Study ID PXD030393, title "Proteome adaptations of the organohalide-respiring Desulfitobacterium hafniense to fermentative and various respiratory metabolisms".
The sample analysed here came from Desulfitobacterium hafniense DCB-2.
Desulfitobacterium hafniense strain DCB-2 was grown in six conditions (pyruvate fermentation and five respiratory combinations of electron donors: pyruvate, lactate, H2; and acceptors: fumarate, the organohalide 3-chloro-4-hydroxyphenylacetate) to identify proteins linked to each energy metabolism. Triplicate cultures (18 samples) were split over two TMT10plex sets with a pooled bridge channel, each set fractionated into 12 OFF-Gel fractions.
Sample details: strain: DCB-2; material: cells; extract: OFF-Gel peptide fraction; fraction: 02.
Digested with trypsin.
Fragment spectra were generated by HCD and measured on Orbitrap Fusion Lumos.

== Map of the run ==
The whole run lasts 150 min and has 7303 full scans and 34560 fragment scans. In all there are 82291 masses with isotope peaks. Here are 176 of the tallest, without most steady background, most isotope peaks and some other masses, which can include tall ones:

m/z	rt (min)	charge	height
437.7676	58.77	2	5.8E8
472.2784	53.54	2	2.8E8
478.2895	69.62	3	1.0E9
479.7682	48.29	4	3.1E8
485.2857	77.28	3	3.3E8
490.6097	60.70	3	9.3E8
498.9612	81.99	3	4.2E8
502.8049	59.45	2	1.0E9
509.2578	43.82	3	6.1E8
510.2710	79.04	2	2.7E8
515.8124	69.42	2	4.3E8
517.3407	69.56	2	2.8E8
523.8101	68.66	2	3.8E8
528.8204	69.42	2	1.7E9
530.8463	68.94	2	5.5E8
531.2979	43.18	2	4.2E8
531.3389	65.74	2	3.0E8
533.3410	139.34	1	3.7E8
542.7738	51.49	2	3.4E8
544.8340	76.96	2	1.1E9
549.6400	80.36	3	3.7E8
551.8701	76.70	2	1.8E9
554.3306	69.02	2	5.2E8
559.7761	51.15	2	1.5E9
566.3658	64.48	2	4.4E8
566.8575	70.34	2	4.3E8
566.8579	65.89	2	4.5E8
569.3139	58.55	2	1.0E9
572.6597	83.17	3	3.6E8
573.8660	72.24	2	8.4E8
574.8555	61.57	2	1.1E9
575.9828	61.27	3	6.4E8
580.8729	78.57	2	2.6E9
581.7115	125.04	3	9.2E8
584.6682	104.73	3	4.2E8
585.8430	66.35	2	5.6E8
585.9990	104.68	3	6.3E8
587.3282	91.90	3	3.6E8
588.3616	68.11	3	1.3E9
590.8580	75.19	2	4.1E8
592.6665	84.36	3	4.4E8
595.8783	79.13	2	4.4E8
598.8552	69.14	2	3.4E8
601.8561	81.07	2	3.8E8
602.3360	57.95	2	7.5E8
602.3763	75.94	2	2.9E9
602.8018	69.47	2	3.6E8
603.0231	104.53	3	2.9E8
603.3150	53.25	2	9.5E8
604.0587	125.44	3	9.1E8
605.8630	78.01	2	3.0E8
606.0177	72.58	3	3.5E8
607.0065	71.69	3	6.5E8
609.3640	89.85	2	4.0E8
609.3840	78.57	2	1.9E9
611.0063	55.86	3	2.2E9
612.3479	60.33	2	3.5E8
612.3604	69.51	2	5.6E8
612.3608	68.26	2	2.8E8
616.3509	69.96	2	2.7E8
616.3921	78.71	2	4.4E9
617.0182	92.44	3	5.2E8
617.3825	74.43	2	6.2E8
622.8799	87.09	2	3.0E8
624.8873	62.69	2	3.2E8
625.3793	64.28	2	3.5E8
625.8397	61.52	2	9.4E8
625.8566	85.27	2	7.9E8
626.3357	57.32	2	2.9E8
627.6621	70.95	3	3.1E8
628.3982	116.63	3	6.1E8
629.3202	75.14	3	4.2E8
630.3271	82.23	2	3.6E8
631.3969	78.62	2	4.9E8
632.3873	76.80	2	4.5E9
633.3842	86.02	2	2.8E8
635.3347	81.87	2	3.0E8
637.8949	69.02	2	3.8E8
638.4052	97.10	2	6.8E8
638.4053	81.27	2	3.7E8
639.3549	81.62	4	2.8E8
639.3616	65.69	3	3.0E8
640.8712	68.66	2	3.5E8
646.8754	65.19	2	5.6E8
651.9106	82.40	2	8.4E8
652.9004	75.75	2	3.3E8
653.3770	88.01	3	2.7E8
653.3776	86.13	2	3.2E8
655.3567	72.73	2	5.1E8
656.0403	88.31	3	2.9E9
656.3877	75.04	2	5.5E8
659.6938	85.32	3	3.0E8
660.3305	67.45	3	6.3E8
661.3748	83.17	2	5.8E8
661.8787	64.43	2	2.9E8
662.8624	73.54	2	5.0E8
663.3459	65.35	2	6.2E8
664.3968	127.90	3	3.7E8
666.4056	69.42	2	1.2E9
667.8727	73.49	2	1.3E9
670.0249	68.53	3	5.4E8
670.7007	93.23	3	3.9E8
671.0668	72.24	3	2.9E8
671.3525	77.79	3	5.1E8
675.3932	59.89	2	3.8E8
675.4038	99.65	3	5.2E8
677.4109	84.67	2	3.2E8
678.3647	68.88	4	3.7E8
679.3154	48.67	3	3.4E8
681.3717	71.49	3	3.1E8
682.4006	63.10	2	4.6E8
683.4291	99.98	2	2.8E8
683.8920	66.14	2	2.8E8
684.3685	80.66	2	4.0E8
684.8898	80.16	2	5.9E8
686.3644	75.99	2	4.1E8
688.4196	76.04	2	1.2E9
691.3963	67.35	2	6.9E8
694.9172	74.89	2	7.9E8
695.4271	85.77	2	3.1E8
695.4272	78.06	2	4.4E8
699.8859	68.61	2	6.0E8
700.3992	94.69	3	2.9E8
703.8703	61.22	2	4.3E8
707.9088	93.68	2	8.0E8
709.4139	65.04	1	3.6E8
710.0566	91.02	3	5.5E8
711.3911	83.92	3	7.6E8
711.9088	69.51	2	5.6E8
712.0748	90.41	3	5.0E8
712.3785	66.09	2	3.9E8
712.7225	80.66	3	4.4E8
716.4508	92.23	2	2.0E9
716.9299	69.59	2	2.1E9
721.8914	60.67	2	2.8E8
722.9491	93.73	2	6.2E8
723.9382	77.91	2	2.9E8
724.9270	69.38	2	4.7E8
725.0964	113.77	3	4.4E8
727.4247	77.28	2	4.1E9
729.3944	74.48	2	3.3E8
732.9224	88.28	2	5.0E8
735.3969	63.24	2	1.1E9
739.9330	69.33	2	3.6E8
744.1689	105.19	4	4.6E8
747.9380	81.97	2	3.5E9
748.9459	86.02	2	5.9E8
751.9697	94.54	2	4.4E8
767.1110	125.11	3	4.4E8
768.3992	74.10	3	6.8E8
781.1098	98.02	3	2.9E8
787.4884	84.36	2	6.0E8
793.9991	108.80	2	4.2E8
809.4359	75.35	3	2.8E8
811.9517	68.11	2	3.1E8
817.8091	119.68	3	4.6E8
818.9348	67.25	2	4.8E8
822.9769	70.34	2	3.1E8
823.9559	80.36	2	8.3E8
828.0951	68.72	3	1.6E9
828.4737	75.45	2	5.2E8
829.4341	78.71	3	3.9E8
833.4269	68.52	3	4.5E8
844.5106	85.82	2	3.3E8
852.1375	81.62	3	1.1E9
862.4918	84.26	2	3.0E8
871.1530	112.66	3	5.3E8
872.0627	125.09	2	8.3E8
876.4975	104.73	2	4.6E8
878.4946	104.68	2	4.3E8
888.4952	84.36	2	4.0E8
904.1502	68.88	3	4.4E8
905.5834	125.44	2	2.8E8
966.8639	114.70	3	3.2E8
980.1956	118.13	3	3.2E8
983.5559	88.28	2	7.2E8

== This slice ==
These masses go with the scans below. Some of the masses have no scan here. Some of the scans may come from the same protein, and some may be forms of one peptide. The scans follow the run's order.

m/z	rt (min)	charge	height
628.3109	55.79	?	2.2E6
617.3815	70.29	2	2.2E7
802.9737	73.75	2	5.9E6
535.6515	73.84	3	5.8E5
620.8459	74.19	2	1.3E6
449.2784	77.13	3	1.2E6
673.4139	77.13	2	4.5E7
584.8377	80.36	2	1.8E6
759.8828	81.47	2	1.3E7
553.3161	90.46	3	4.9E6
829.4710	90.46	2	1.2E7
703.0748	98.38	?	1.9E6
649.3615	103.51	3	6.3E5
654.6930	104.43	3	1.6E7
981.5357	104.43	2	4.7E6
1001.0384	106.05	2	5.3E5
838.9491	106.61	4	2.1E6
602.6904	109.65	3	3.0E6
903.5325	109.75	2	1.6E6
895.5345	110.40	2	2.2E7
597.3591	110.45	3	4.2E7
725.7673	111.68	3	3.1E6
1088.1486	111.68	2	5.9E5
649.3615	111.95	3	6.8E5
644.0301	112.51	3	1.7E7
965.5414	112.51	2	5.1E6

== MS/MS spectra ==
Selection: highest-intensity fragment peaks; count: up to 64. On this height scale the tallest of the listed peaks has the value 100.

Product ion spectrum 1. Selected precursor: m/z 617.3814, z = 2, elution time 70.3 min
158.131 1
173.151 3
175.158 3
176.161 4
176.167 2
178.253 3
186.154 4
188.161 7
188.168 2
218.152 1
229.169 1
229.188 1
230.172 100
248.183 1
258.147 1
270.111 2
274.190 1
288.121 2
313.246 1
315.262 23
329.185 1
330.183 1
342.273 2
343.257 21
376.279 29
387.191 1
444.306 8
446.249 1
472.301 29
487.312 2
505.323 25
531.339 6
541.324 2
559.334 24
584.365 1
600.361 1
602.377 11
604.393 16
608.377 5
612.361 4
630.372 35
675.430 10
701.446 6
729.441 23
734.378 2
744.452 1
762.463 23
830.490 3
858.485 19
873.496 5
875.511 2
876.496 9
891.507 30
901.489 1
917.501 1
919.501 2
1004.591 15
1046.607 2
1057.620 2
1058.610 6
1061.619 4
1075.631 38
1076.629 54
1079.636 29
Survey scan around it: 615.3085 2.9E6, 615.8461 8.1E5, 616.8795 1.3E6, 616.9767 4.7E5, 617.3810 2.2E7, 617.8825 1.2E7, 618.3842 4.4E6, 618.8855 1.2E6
Match: [TMT6plex]-IESAVEK[TMT6plex]
Certainty: 0.99
Protein: 3-isopropylmalate dehydrogenase (leuB, Q24XT2)
Matched peaks:
  230.17 intact tag
  258.15 internal-SAV
  270.11 internal-ESA-H2O
  288.12 internal-ESA
  315.26 a1
  343.26 b1
  376.28 y1
  387.19 internal-ESAV
  444.31 a2
  472.30 b2
  487.31 y2-H2O
  505.32 y2
  531.34 a3
  541.32 b3-H2O
  559.33 b3
  602.38 a4
  604.39 y3
  608.38 parent-H2O++
  612.36 b4-H2O
  630.37 b4
  675.43 y4
  701.45 a5
  729.44 b5
  744.45 y5-H2O
  762.46 y5
  830.49 a6
  858.49 b6
  873.50 y6-H2O
  891.51 y6

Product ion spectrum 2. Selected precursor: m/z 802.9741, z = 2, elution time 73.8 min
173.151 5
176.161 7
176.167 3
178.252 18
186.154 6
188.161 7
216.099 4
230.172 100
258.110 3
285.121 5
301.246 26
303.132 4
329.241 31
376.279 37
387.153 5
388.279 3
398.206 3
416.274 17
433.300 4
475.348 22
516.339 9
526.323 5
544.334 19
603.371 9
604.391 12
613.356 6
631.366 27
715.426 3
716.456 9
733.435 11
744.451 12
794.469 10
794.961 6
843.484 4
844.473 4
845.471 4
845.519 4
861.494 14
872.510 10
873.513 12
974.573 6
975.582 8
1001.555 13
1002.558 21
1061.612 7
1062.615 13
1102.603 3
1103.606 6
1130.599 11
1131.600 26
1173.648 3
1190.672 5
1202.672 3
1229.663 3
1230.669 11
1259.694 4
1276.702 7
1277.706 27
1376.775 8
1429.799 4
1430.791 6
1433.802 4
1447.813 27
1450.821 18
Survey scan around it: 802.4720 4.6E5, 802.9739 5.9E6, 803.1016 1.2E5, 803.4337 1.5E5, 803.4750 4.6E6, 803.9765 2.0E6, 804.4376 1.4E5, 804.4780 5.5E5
Match: [TMT6plex]-VSQSIQEEVK[TMT6plex]
Certainty: 0.99
Protein: Uncharacterized protein (Dhaf_3409, B8FPJ5)
Matched peaks:
  216.10 internal-SQ
  230.17 intact tag
  258.11 internal-QE
  285.12 internal-SQS-H2O
  301.25 a1
  303.13 internal-SQS
  329.24 b1
  376.28 y1
  387.15 internal-QEE
  388.28 a2
  416.27 b2
  475.35 y2
  516.34 a3
  526.32 b3-H2O
  544.33 b3
  603.37 a4
  604.39 y3
  613.36 b4-H2O
  631.37 b4
  715.43 y4-H2O
  716.46 a5
  733.44 y4
  744.45 b5
  843.48 y5-H2O
  844.47 y5-NH3
  861.49 y5
  872.51 b6
  974.57 y6
  975.58 y6 isotope
  1001.56 b7
  1061.61 y7
  1102.60 a8
  1130.60 b8
  1229.66 b9
  1276.70 y9

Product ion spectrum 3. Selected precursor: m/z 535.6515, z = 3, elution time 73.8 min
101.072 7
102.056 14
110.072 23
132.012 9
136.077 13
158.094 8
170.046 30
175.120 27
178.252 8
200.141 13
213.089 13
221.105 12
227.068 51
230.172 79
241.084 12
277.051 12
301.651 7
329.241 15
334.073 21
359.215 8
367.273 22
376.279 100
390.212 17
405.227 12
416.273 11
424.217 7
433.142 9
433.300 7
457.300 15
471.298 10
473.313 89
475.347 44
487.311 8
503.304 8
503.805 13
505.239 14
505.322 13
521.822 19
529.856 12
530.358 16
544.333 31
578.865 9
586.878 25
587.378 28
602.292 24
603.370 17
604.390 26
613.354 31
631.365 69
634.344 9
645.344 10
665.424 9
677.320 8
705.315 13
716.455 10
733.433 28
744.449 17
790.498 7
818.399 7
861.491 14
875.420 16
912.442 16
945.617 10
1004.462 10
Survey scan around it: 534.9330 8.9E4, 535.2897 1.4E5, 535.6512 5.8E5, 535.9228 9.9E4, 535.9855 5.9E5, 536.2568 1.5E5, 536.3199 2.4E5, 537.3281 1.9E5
Same neutral mass as scan 2, in a different charge state and at about the same time. Recurring here: that scan's b3, b4, b5, y1, y2, y3, y4 and y5.
Match: [TMT6plex]-VSQSIQEEVK[TMT6plex]
Certainty: 0.99
Protein: Uncharacterized protein (Dhaf_3409, B8FPJ5)
Matched peaks:
  101.07 imm. Q
  102.06 imm. E
  230.17 intact tag
  329.24 b1
  376.28 y1
  416.27 b2
  475.35 y2
  544.33 b3
  603.37 a4
  604.39 y3
  613.35 b4-H2O
  631.37 b4
  716.46 a5
  733.43 y4
  744.45 b5
  861.49 y5

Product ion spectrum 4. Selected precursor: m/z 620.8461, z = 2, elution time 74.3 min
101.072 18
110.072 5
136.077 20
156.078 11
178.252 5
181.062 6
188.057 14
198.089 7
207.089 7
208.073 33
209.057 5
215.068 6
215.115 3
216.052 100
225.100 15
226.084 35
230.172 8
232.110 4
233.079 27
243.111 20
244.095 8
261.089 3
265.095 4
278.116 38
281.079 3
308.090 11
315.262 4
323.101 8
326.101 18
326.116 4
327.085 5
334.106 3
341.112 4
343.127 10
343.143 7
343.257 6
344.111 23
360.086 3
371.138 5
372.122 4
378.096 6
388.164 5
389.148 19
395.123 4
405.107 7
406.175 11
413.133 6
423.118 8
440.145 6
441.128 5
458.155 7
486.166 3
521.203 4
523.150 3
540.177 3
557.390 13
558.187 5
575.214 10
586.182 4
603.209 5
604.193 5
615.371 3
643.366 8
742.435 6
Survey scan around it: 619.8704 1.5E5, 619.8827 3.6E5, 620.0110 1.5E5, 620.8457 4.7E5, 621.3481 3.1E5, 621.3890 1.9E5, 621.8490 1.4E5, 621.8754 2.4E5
Match: [TMT6plex]-IGNEVLTEH
Certainty: 0.35
Protein: Uncharacterized protein (Dhaf_3409, B8FPJ5), if the peptide is right
Matched peaks:
  110.07 imm. H
  156.08 y1
  230.17 intact tag
  315.26 a1
  343.26 b1
  643.37 b4
  742.44 b5

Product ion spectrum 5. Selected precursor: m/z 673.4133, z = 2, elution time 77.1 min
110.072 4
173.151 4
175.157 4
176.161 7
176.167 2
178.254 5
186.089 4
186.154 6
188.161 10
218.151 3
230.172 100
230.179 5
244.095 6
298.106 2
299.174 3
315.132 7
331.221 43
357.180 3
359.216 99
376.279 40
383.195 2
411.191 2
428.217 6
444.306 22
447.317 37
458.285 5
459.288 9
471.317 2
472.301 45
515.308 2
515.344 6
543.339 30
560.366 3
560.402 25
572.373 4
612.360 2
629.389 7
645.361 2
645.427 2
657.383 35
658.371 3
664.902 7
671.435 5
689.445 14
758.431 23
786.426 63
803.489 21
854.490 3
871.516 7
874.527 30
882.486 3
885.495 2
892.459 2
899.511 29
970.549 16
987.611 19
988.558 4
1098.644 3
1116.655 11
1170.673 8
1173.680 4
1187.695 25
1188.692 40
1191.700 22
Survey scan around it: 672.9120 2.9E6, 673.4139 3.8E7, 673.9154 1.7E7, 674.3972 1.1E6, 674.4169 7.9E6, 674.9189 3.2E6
Match: [TMT6plex]-EIANELAK[TMT6plex]
Certainty: 0.99
Protein: 3-isopropylmalate dehydrogenase (leuB, Q24XT2)
Matched peaks:
  186.09 internal-AN
  230.17 intact tag
  244.10 internal-NE
  299.17 internal-IAN
  315.13 internal-ANE
  331.22 a1
  357.18 internal-NEL
  359.22 b1
  376.28 y1
  428.22 internal-IANE
  444.31 a2
  447.32 y2
  472.30 b2
  515.34 a3
  543.34 b3
  560.40 y3
  629.39 a4
  657.38 b4
  664.90 parent-NH3++
  671.44 y4-H2O
  689.45 y4
  758.43 a5
  786.43 b5
  803.49 y5
  871.52 a6
  874.53 y6
  882.49 b6-NH3
  899.51 b6
  970.55 b7
  987.61 y7

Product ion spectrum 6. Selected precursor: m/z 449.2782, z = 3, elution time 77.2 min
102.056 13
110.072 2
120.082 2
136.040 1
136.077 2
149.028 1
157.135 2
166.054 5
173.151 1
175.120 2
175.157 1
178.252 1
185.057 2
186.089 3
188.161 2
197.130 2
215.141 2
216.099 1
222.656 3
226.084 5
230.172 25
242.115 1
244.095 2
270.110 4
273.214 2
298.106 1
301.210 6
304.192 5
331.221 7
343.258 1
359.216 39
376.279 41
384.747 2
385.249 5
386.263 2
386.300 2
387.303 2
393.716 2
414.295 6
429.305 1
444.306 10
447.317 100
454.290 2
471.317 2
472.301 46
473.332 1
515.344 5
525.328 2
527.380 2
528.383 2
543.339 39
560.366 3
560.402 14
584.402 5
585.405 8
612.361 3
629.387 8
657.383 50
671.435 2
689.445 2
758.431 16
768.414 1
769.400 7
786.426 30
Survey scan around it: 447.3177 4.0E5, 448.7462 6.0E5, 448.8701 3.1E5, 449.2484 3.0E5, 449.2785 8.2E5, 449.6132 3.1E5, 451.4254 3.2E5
The same neutral mass as scan 5, in a different charge state and at about the same time. Recurring here: scan 5's b2, b3, b4, b5, y1, y2, y3 and y4.
Match: [TMT6plex]-EIANELAK[TMT6plex]
Certainty: 0.99
Protein: 3-isopropylmalate dehydrogenase (leuB, Q24XT2)
Matched peaks:
  102.06 imm. E
  186.09 internal-AN
  216.10 internal-NE-CO
  226.08 internal-NE-H2O
  230.17 intact tag
  244.10 internal-NE
  331.22 a1
  359.22 b1
  376.28 y1
  429.31 y2-H2O
  444.31 a2
  447.32 y2
  454.29 b2-H2O
  472.30 b2
  515.34 a3
  525.33 b3-H2O
  543.34 b3
  560.40 y3
  629.39 a4
  657.38 b4
  671.44 y4-H2O
  689.45 y4
  758.43 a5
  768.41 b5-H2O
  769.40 b5-NH3
  786.43 b5

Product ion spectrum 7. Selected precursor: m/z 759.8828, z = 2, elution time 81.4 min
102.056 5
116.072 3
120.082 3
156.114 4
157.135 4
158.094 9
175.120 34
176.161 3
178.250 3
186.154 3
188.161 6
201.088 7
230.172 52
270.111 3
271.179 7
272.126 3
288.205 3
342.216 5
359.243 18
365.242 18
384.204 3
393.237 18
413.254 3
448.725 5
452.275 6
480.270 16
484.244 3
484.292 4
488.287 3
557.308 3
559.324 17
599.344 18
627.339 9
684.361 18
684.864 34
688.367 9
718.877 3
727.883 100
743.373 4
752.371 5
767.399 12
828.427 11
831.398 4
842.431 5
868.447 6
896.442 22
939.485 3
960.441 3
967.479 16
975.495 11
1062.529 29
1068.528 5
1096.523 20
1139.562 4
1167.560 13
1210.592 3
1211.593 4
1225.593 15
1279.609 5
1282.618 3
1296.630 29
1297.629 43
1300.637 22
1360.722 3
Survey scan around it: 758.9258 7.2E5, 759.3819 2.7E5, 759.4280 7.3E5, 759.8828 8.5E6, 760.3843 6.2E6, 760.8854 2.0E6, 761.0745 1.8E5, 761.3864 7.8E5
Match: [TMT6plex]-YSFGM[Oxidation]EAEALR
Certainty: 0.99
Protein: 3-isopropylmalate dehydrogenase (leuB, Q24XT2)
Matched peaks:
  102.06 imm. E
  120.08 imm. F
  158.09 y1-NH3
  175.12 y1
  230.17 intact tag
  271.18 y2-NH3
  272.13 internal-AEA
  288.21 y2
  342.22 y3-NH3
  359.24 y3
  365.24 a1
  393.24 b1
  452.28 a2
  480.27 b2
  488.29 y4
  559.32 y5
  599.34 a3
  627.34 b3
  684.36 b4
  688.37 y6
  727.88 parent-CH4SO++
  767.40 b5-CH4SO
  828.43 y8-CH4SO
  831.40 b5
  896.44 b6-CH4SO
  960.44 b6
  967.48 b7-CH4SO
  975.50 y9-CH4SO
  1062.53 y10-CH4SO
  1096.52 b8-CH4SO
  1167.56 b9-CH4SO

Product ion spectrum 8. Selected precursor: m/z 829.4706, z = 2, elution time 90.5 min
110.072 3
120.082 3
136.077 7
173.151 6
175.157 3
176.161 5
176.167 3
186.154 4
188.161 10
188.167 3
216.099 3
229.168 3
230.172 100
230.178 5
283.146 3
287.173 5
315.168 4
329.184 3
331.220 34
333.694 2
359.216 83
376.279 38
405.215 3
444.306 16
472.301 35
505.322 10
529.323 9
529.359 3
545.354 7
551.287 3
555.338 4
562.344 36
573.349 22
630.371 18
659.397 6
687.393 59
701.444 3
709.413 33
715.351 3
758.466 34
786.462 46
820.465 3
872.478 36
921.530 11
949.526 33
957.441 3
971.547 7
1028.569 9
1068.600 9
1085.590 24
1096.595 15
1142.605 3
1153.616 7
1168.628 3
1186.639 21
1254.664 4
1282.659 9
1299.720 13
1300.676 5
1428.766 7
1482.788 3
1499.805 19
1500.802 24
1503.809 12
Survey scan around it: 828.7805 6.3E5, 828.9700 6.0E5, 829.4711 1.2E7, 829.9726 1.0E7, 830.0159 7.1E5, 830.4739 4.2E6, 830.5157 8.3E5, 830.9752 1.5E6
Match: [TMT6plex]-ELTGGVYFGEK[TMT6plex]
Certainty: 0.99
Protein: 3-isopropylmalate dehydrogenase (leuB, Q24XT2)
Matched peaks:
  120.08 imm. F
  136.08 imm. Y
  216.10 internal-TGG
  230.17 intact tag
  315.17 internal-TGGV
  329.18 internal-LTGG
  331.22 a1
  359.22 b1
  376.28 y1
  444.31 a2
  472.30 b2
  505.32 y2
  545.35 a3
  555.34 b3-H2O
  562.34 y3
  573.35 b3
  630.37 b4
  659.40 a5
  687.39 b5
  709.41 y4
  758.47 a6
  786.46 b6
  820.47 parent-H2O++
  872.48 y5
  921.53 a7
  949.53 b7
  971.55 y6
  1028.57 y7
  1068.60 a8
  1085.59 y8
  1096.60 b8
  1153.62 b9
  1168.63 y9-H2O
  1186.64 y9
  1254.66 a10
  1282.66 b10
  1299.72 y10

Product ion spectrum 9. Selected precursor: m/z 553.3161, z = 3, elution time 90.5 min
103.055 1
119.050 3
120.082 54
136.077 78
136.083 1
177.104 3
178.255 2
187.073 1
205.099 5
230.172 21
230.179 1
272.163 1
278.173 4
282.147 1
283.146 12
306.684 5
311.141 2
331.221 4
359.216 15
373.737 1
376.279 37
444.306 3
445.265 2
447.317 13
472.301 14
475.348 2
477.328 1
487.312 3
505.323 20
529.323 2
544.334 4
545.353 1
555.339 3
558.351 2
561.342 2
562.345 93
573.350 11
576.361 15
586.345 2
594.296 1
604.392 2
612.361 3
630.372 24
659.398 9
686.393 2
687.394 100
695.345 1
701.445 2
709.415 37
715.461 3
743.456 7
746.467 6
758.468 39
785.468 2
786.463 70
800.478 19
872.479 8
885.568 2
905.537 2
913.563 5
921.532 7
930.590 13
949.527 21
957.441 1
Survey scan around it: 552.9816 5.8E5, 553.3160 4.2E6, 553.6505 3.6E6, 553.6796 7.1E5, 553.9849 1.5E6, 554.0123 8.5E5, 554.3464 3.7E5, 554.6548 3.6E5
Same neutral mass as scan 8, in a different charge state and at about the same time. The peaks in common include scan 8's b5, b6, b7, y1, y2, y3, y4 and y5.
Match: [TMT6plex]-ELTGGVYFGEK[TMT6plex]
Certainty: 0.99
Protein: 3-isopropylmalate dehydrogenase (leuB, Q24XT2)
Matched peaks:
  120.08 imm. F
  136.08 imm. Y
  177.10 internal-FG-CO
  187.07 internal-GE
  205.10 internal-FG
  230.17 intact tag
  272.16 internal-LTG
  283.15 internal-YF-CO
  311.14 internal-YF
  331.22 a1
  359.22 b1
  376.28 y1
  444.31 a2
  472.30 b2
  487.31 y2-H2O
  505.32 y2
  544.33 y3-H2O
  545.35 a3
  555.34 b3-H2O
  562.35 y3
  573.35 b3
  612.36 b4-H2O
  630.37 b4
  659.40 a5
  687.39 b5
  709.42 y4
  758.47 a6
  786.46 b6
  872.48 y5
  921.53 a7
  949.53 b7

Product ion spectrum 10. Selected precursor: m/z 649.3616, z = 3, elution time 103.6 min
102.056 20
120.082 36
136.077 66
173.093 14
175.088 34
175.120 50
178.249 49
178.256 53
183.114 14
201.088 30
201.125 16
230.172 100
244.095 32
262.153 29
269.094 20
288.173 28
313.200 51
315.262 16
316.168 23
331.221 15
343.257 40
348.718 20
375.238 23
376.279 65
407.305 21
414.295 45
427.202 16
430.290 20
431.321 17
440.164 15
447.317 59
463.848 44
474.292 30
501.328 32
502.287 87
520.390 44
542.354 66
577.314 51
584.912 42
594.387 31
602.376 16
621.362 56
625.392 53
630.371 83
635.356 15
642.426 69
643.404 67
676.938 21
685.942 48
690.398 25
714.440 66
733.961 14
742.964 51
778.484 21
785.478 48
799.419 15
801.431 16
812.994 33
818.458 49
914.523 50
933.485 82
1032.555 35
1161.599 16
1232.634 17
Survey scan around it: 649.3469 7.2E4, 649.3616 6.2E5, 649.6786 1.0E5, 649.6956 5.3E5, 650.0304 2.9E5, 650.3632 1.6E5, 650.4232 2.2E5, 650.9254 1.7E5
Match: [TMT6plex]-IAQTAAEVDQIW[Oxidation]LSR
Certainty: 0.90
Protein: D-lactate dehydrogenase (Cytochrome) (Dhaf_4382, B8FVI5)
Matched peaks:
  102.06 imm. E
  175.12 y1
  230.17 intact tag
  262.15 y2
  315.26 a1
  343.26 b1
  375.24 y3
  414.30 b2
  542.35 b3
  577.31 y4
  625.39 b4-H2O
  643.40 b4
  690.40 y5
  714.44 b5
  785.48 b6
  801.43 y6-NH3
  818.46 y6
  914.52 b7
  933.49 y7
  1032.56 y8
  1161.60 y9
  1232.63 y10

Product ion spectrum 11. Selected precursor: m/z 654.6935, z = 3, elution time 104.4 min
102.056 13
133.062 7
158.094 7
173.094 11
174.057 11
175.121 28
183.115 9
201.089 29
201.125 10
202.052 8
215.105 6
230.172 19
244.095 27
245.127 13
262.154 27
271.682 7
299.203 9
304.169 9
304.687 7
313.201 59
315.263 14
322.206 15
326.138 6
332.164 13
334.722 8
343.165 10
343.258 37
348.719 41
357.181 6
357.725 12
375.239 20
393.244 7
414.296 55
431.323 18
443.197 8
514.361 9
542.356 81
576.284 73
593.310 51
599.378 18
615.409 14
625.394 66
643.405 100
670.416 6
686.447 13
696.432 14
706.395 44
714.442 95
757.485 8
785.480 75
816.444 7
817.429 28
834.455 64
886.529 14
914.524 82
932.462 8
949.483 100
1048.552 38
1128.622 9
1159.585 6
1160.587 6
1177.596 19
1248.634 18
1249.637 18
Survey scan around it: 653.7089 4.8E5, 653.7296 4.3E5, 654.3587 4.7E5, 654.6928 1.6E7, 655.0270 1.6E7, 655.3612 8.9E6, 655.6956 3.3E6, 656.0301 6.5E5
Relative to scan 10, this peptide measures about 16.00 Da heavier. Shared peaks include that scan's b3, b4, b5, b6, b7, y1, y2 and y3. Shifted by that mass: that scan's y4 to 593.31, y5 to 706.40, y6 to 834.46, y7 to 949.48, y8 to 1048.55.
Match: [TMT6plex]-IAQTAAEVDQIW[Dioxidation]LSR
Certainty: 0.90
Protein: D-lactate dehydrogenase (Cytochrome) (Dhaf_4382, B8FVI5)
Matched peaks:
  102.06 imm. E
  158.09 y1-NH3
  173.09 internal-TA
  175.12 y1
  183.12 internal-LS-H2O
  201.09 internal-AE
  201.13 internal-LS
  215.11 internal-VD
  230.17 intact tag
  244.10 internal-DQ
  245.13 y2-NH3
  262.15 y2
  304.17 internal-IW[Dioxidation]-CO
  315.26 a1
  332.16 internal-IW[Dioxidation]
  343.17 internal-VDQ
  343.26 b1
  357.18 internal-DQI
  375.24 y3
  414.30 b2
  514.36 a3
  542.36 b3
  576.28 y4-NH3
  593.31 y4
  615.41 a4
  625.39 b4-H2O
  643.41 b4
  686.45 a5
  696.43 b5-H2O
  706.40 y5
  714.44 b5
  757.49 a6
  785.48 b6
  816.44 y6-H2O
  817.43 y6-NH3
  834.46 y6
  886.53 a7
  914.52 b7
  932.46 y7-NH3
  949.48 y7
  1048.55 y8
  1128.62 b9
  1159.59 y9-H2O
  1160.59 y9-H2O isotope
  1177.60 y9
  1248.63 y10
  1249.64 y10 isotope

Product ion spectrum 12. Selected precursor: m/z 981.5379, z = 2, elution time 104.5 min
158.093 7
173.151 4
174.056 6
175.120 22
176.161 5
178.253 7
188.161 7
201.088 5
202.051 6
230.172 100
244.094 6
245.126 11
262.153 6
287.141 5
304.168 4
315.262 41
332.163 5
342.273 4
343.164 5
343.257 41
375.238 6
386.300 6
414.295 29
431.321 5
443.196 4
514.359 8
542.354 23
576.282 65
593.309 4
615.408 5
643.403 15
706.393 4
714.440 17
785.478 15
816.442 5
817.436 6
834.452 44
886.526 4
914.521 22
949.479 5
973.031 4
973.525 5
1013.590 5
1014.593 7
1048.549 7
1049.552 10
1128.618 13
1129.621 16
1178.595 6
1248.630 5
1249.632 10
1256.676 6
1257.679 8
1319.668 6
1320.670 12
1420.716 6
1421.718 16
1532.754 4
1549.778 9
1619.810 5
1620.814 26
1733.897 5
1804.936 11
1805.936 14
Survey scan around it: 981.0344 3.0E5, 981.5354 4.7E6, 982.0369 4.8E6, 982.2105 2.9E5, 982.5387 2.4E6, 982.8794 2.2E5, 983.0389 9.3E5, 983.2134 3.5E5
Same neutral mass as scan 11, at another charge and at about the same time. The peaks in common include scan 11's y2, y3, y4, y5, y6, y7, y8 and y10.
Match: [TMT6plex]-IAQTAAEVDQIW[Dioxidation]LSR
Certainty: 0.90
Protein: D-lactate dehydrogenase (Cytochrome) (Dhaf_4382, B8FVI5)
Matched peaks:
  158.09 y1-NH3
  175.12 y1
  201.09 internal-AE
  230.17 intact tag
  244.09 internal-DQ
  245.13 y2-NH3
  262.15 y2
  304.17 internal-IW[Dioxidation]-CO
  315.26 a1
  332.16 internal-IW[Dioxidation]
  343.16 internal-VDQ
  343.26 b1
  375.24 y3
  386.30 a2
  414.30 b2
  514.36 a3
  542.35 b3
  576.28 y4-NH3
  593.31 y4
  615.41 a4
  643.40 b4
  706.39 y5
  714.44 b5
  785.48 b6
  816.44 y6-H2O
  834.45 y6
  886.53 a7
  914.52 b7
  949.48 y7
  1013.59 b8
  1014.59 b8 isotope
  1048.55 y8
  1128.62 b9
  1129.62 b9 isotope
  1248.63 y10
  1256.68 b10
  1257.68 b10 isotope
  1319.67 y11
  1420.72 y12
  1619.81 y14

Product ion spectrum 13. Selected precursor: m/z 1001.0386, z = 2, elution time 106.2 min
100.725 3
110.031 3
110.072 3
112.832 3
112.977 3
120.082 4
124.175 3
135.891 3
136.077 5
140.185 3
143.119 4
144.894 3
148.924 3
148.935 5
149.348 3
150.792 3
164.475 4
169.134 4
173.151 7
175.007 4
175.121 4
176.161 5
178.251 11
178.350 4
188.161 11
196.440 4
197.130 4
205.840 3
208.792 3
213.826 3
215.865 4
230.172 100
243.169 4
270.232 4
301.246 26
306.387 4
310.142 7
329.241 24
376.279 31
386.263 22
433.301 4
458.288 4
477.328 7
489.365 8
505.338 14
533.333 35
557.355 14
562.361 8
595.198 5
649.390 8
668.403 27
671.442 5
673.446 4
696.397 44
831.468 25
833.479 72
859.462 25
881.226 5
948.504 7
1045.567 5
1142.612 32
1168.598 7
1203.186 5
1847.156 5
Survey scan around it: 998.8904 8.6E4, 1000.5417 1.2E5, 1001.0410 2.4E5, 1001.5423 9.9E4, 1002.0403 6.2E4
Match: [TMT6plex]-VGFYYPPDPSSWK[TMT6plex]
Certainty: 0.99
Protein: D-lactate dehydrogenase (Cytochrome) (Dhaf_4382, B8FVI5)
Matched peaks:
  120.08 imm. F
  136.08 imm. Y
  230.17 intact tag
  301.25 a1
  310.14 internal-PPD
  329.24 b1
  376.28 y1
  386.26 b2
  505.34 a3
  533.33 b3
  562.36 y2
  649.39 y3
  668.40 a4
  696.40 b4
  831.47 a5
  833.48 y5
  859.46 b5
  948.50 y6
  1045.57 y7
  1142.61 y8
  1168.60 b8

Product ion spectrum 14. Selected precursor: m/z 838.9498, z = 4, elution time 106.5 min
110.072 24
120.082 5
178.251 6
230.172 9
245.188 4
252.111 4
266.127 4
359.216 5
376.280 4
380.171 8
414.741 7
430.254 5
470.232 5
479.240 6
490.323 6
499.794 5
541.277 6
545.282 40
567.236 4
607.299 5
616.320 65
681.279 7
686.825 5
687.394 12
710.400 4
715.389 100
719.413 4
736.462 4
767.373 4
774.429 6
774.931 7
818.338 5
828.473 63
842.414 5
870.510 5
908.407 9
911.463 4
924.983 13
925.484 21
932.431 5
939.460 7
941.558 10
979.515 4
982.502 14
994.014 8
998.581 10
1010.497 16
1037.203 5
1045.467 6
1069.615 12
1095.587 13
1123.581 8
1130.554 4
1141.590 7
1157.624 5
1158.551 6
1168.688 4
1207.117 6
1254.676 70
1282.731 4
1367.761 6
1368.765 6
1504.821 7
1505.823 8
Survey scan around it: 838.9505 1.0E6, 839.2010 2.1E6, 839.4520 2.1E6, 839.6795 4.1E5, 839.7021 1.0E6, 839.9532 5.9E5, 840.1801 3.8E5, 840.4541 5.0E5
Match: [TMT6plex]-EADAVLLGAVGGHQWDHLPASERPETAALL
Certainty: 0.99
Protein: 3-isopropylmalate dehydrogenase (leuB, Q24XT2)
Matched peaks:
  110.07 imm. H
  230.17 intact tag
  245.19 y2
  252.11 internal-GGH
  266.13 internal-HQ
  359.22 b1
  380.17 internal-GGHQ
  430.25 b2
  470.23 internal-PETAA
  541.28 internal-PASER
  545.28 b3
  567.24 internal-HQWD
  616.32 b4
  687.39 a5
  710.40 b13++
  715.39 b5
  774.43 b14++
  774.93 b14++ isotope
  828.47 b6
  870.51 y8
  924.98 b16++
  925.48 b16++ isotope
  941.56 b7
  998.58 b8
  1069.62 b9
  1157.62 y11
  1168.69 b10
  1254.68 y12
  1282.73 b12
  1367.76 y13
  1368.77 y13 isotope
  1504.82 y14
  1505.82 y14 isotope

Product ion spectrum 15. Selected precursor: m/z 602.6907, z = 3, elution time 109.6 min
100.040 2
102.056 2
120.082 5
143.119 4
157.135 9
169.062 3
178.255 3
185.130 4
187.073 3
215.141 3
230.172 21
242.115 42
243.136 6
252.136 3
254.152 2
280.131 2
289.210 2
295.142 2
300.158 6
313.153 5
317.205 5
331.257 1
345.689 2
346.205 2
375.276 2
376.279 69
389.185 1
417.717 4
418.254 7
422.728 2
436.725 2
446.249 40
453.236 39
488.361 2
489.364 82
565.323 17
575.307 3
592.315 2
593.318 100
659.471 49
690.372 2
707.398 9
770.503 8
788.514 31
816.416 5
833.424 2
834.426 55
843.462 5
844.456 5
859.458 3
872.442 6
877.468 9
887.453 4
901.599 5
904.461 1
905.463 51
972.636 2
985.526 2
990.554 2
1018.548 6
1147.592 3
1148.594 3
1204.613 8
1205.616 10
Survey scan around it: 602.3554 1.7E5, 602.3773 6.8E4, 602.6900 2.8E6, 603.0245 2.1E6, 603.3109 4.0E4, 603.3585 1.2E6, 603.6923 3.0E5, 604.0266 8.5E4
Match: no peptide assigned

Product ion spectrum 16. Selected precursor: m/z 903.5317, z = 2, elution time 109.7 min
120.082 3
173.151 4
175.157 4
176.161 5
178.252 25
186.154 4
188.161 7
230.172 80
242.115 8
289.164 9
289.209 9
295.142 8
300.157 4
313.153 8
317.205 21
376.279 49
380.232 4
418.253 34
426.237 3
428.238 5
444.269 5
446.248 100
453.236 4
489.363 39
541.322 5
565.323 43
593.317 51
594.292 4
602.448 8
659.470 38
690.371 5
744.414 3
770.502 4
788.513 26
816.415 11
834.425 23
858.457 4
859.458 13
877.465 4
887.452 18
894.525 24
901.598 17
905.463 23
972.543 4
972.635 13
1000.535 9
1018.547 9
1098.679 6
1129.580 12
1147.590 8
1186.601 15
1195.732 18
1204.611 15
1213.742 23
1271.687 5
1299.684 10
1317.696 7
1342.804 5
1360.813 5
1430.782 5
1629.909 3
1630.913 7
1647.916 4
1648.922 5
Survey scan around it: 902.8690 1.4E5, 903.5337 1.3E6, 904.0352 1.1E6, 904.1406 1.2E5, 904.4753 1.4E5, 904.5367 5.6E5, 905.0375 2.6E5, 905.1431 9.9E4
Match: not identified

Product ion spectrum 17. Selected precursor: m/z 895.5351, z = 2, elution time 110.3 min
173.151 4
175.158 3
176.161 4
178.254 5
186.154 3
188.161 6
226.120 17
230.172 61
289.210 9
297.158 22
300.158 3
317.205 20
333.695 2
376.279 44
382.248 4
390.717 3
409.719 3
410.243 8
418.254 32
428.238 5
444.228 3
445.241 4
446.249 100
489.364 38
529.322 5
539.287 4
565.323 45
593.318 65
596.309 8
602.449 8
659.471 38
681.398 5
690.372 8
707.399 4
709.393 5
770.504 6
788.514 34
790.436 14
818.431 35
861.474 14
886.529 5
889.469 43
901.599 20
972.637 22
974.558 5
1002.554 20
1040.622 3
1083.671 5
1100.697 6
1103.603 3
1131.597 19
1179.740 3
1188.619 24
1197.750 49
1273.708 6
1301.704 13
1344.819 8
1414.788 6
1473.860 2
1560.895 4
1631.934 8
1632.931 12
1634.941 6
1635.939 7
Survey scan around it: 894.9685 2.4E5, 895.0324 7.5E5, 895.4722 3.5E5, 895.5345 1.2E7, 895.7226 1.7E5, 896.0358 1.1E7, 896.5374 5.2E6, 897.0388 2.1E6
Match: [TMT6plex]-SEFPQAIEGILK[TMT6plex]
Certainty: 0.99
Protein: D-lactate dehydrogenase (Cytochrome) (Dhaf_4382, B8FVI5)
Matched peaks:
  226.12 internal-PQ
  230.17 intact tag
  289.21 a1
  297.16 internal-PQA
  300.16 internal-IEG
  317.21 b1
  376.28 y1
  410.24 internal-PQAI
  418.25 a2
  428.24 b2-H2O
  444.23 internal-FPQA
  446.25 b2
  489.36 y2
  539.29 internal-PQAIE
  565.32 a3
  593.32 b3
  596.31 internal-PQAIEG
  602.45 y3
  659.47 y4
  690.37 b4
  770.50 y5-H2O
  788.51 y5
  790.44 a5
  818.43 b5
  861.47 a6
  886.53 parent-H2O++
  889.47 b6
  901.60 y6
  972.64 y7
  974.56 a7
  1002.55 b7
  1083.67 y8-NH3
  1100.70 y8
  1103.60 a8
  1131.60 b8
  1179.74 y9-H2O
  1188.62 b9
  1197.75 y9
  1273.71 a10
  1301.70 b10
  1344.82 y10
  1414.79 b11
  1473.86 y11

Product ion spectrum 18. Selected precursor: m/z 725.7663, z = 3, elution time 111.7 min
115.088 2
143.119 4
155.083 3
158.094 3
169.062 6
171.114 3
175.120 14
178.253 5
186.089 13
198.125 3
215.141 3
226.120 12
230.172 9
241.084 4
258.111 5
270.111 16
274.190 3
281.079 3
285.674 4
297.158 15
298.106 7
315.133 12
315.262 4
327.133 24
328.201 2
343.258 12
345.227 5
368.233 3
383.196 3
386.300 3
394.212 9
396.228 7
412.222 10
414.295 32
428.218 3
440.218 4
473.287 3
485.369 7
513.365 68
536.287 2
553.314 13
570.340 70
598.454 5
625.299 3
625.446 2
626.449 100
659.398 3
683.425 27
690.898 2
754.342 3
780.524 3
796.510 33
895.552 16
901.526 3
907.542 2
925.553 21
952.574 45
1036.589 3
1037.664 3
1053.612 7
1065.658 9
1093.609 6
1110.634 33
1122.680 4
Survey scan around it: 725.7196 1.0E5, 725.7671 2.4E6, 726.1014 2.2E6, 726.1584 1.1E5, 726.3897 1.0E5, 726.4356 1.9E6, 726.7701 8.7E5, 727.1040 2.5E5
Match: [TMT6plex]-IAVLPGDGIGQEIIPQAVR
Certainty: 0.99
Protein: 3-isopropylmalate dehydrogenase (leuB, Q24XT2)
Matched peaks:
  143.12 internal-AV-CO
  155.08 internal-PG
  158.09 y1-NH3
  171.11 internal-AV
  175.12 y1
  186.09 internal-GQ
  198.13 internal-PQ-CO
  226.12 internal-PQ
  230.17 intact tag
  258.11 internal-QE
  270.11 internal-PGD
  274.19 y2
  285.67 y5++
  297.16 internal-PQA
  315.13 internal-GQE
  315.26 a1
  327.13 internal-PGDG
  328.20 y3-NH3
  343.26 b1
  345.23 y3
  383.20 internal-LPGD
  386.30 a2
  396.23 internal-PQAV
  414.30 b2
  428.22 internal-IGQE
  440.22 internal-PGDGI
  473.29 y4
  485.37 a3
  513.37 b3
  553.31 y5-NH3
  570.34 y5
  598.45 a4
  626.45 b4
  683.43 y6
  780.52 b6
  796.51 y7
  895.55 b7
  907.54 y8-H2O
  925.55 y8
  952.57 b8
  1036.59 y9-NH3
  1037.66 a9
  1053.61 y9
  1065.66 b9
  1093.61 y10-NH3
  1110.63 y10
  1122.68 b10

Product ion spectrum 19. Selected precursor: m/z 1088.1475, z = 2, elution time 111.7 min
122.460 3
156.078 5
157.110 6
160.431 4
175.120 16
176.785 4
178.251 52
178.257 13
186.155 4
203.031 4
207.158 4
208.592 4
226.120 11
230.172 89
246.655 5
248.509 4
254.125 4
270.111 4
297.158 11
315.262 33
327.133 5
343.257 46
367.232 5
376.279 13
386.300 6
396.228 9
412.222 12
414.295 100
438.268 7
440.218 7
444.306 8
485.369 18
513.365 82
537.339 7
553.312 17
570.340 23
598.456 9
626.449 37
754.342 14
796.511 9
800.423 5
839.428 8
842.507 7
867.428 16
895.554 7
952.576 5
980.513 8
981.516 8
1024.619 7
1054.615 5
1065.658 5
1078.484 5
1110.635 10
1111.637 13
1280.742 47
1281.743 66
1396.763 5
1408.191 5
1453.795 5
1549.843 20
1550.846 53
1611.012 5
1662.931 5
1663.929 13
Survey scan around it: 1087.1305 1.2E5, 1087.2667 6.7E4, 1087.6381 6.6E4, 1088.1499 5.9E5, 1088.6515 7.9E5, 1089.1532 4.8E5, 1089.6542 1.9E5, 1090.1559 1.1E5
The same neutral mass as scan 18, in a different charge state and at about the same time. Shared peaks include that scan's b4, b7, b8, b9, y1, y5, y7 and y10.
Match: [TMT6plex]-IAVLPGDGIGQEIIPQAVR
Certainty: 0.99
Protein: 3-isopropylmalate dehydrogenase (leuB, Q24XT2)
Matched peaks:
  157.11 y1-H2O
  175.12 y1
  226.12 internal-PQ
  230.17 intact tag
  270.11 internal-PGD
  297.16 internal-PQA
  315.26 a1
  327.13 internal-PGDG
  343.26 b1
  386.30 a2
  396.23 internal-PQAV
  414.30 b2
  440.22 internal-PGDGI
  485.37 a3
  513.37 b3
  553.31 y5-NH3
  570.34 y5
  598.46 a4
  626.45 b4
  796.51 y7
  895.55 b7
  952.58 b8
  1065.66 b9
  1110.64 y10
  1111.64 y10 isotope
  1280.74 y12
  1281.74 y12 isotope
  1549.84 y15
  1662.93 y16

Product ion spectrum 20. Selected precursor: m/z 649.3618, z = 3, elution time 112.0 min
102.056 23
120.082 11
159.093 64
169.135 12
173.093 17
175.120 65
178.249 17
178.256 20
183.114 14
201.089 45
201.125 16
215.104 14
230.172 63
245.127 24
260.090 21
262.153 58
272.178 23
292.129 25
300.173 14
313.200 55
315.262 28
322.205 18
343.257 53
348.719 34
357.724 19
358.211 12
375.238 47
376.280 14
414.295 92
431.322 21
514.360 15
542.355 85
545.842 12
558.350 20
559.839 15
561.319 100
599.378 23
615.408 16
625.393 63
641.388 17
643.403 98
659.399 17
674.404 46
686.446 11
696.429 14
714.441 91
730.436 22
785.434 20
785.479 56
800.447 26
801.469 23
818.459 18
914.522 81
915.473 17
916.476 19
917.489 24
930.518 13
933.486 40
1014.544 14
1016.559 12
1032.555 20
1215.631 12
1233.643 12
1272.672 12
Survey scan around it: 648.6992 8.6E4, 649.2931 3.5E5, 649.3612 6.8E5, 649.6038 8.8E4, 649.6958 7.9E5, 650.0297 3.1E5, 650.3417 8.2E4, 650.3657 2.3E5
Match: unidentified

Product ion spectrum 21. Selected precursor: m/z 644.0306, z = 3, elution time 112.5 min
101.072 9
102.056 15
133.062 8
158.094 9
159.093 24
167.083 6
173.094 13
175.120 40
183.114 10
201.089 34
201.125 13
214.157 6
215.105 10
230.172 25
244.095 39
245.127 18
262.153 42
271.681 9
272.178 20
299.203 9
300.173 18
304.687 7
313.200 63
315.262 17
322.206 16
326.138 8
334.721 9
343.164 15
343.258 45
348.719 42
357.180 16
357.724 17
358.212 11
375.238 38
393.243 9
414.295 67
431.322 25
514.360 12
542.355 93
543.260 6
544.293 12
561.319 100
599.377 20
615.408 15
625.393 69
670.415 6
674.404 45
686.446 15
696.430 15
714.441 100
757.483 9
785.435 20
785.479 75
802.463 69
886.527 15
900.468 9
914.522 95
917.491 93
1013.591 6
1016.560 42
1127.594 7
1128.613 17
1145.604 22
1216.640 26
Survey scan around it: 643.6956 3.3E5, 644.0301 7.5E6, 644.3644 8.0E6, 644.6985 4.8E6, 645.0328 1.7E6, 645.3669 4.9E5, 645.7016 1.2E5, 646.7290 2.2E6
Compared with scan 10, the neutral mass is about 15.99 Da lighter. Shared peaks include scan 10's b2, b3, b5, b6, b7, y1, y2 and y3. Moved by the same mass: scan 10's y4 to 561.32, y5 to 674.40, y6 to 802.46, y7 to 917.49, y8 to 1016.56.
Match: [TMT6plex]-IAQTAAEVDQIWLSR
Certainty: 0.99
Protein: D-lactate dehydrogenase (Cytochrome) (Dhaf_4382, B8FVI5)
Matched peaks:
  101.07 imm. Q
  102.06 imm. E
  158.09 y1-NH3
  159.09 imm. W
  173.09 internal-TA
  175.12 y1
  183.11 internal-LS-H2O
  201.09 internal-AE
  201.13 internal-LS
  215.11 internal-VD
  230.17 intact tag
  244.10 internal-DQ
  245.13 y2-NH3
  262.15 y2
  272.18 internal-IW-CO
  300.17 internal-IW
  315.26 a1
  343.16 internal-VDQ
  343.26 b1
  357.18 internal-DQI
  358.21 y3-NH3
  375.24 y3
  414.30 b2
  514.36 a3
  542.36 b3
  543.26 internal-DQIW
  544.29 y4-NH3
  561.32 y4
  625.39 b4-H2O
  674.40 y5
  686.45 a5
  696.43 b5-H2O
  714.44 b5
  757.48 a6
  785.44 y6-NH3
  785.48 b6
  802.46 y6
  886.53 a7
  900.47 y7-NH3
  914.52 b7
  917.49 y7
  1013.59 b8
  1016.56 y8
  1127.59 y9-H2O
  1128.61 b9
  1145.60 y9
  1216.64 y10

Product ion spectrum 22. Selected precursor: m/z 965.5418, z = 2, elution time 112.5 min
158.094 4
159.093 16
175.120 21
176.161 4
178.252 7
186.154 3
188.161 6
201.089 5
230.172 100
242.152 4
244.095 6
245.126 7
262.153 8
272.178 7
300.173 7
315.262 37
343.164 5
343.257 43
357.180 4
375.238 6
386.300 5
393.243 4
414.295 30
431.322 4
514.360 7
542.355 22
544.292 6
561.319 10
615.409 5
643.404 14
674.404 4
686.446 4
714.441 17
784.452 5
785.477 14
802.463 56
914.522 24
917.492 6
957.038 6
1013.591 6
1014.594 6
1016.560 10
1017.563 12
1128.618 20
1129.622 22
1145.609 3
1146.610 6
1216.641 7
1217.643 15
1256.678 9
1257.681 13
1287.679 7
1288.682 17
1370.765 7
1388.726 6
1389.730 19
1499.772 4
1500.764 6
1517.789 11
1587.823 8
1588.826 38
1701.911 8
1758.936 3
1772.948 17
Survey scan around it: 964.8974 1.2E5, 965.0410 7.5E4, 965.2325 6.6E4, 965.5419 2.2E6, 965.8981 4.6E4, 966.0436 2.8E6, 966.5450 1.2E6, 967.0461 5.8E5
Same neutral mass as scan 21, at another charge and at about the same time. The peaks in common include scan 21's y3, y4, y5, y6, y7, y8, y9 and y10.
Match: [TMT6plex]-IAQTAAEVDQIWLSR
Certainty: 0.99
Protein: D-lactate dehydrogenase (Cytochrome) (Dhaf_4382, B8FVI5)
Matched peaks:
  158.09 y1-NH3
  159.09 imm. W
  175.12 y1
  201.09 internal-AE
  230.17 intact tag
  242.15 internal-QI
  244.10 internal-DQ
  245.13 y2-NH3
  262.15 y2
  272.18 internal-IW-CO
  300.17 internal-IW
  315.26 a1
  343.16 internal-VDQ
  343.26 b1
  357.18 internal-DQI
  375.24 y3
  386.30 a2
  414.30 b2
  514.36 a3
  542.36 b3
  544.29 y4-NH3
  561.32 y4
  615.41 a4
  643.40 b4
  674.40 y5
  686.45 a5
  714.44 b5
  784.45 y6-H2O
  785.48 b6
  802.46 y6
  914.52 b7
  917.49 y7
  1013.59 b8
  1014.59 b8 isotope
  1016.56 y8
  1017.56 y8 isotope
  1128.62 b9
  1129.62 b9 isotope
  1145.61 y9
  1216.64 y10
  1256.68 b10
  1257.68 b10 isotope
  1287.68 y11
  1388.73 y12
  1499.77 y13-NH3
  1500.76 y13-NH3 isotope
  1587.82 y14

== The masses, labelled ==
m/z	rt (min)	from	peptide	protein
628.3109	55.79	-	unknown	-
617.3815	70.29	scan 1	[TMT6plex]-IESAVEK[TMT6plex]	leuB
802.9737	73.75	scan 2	[TMT6plex]-VSQSIQEEVK[TMT6plex]	Uncharacterized protein (B8FPJ5)
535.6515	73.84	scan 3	[TMT6plex]-VSQSIQEEVK[TMT6plex]	Uncharacterized protein (B8FPJ5)
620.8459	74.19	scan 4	[TMT6plex]-IGNEVLTEH (only a guess)	Uncharacterized protein (B8FPJ5), if the peptide is right
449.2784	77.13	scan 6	[TMT6plex]-EIANELAK[TMT6plex]	leuB
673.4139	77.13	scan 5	[TMT6plex]-EIANELAK[TMT6plex]	leuB
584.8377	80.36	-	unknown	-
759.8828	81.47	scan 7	[TMT6plex]-YSFGM[Oxidation]EAEALR	leuB
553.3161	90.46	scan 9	[TMT6plex]-ELTGGVYFGEK[TMT6plex]	leuB
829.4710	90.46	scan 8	[TMT6plex]-ELTGGVYFGEK[TMT6plex]	leuB
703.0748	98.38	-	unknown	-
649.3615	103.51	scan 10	[TMT6plex]-IAQTAAEVDQIW[Oxidation]LSR	D-lactate dehydrogenase (Cytochrome) (B8FVI5)
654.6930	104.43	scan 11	[TMT6plex]-IAQTAAEVDQIW[Dioxidation]LSR	D-lactate dehydrogenase (Cytochrome) (B8FVI5)
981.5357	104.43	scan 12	[TMT6plex]-IAQTAAEVDQIW[Dioxidation]LSR	D-lactate dehydrogenase (Cytochrome) (B8FVI5)
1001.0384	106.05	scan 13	[TMT6plex]-VGFYYPPDPSSWK[TMT6plex]	D-lactate dehydrogenase (Cytochrome) (B8FVI5)
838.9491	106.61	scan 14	[TMT6plex]-EADAVLLGAVGGHQWDHLPASERPETAALL	leuB
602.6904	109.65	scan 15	unknown	-
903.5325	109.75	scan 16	unknown	-
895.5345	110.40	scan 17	[TMT6plex]-SEFPQAIEGILK[TMT6plex]	D-lactate dehydrogenase (Cytochrome) (B8FVI5)
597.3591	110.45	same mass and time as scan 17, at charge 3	[TMT6plex]-SEFPQAIEGILK[TMT6plex]	D-lactate dehydrogenase (Cytochrome) (B8FVI5)
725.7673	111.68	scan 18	[TMT6plex]-IAVLPGDGIGQEIIPQAVR	leuB
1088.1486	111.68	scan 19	[TMT6plex]-IAVLPGDGIGQEIIPQAVR	leuB
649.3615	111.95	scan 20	unknown	-
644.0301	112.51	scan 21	[TMT6plex]-IAQTAAEVDQIWLSR	D-lactate dehydrogenase (Cytochrome) (B8FVI5)
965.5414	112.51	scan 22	[TMT6plex]-IAQTAAEVDQIWLSR	D-lactate dehydrogenase (Cytochrome) (B8FVI5)

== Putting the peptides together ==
- Scans 1, 5, 6, 7, 8, 9, 14, 18 and 19: 6 peptides of 3-isopropylmalate dehydrogenase (leuB, Q24XT2). These scans cover residues 4-22, 64-93, 135-145, 200-207 and 303-320 of its 352 residues.
- Scans 10, 11, 12, 13, 17, 21 and 22: 3 peptides of D-lactate dehydrogenase (Cytochrome) (Dhaf_4382, B8FVI5). These scans cover residues 124-136, 308-322 and 346-357 of its 459 residues.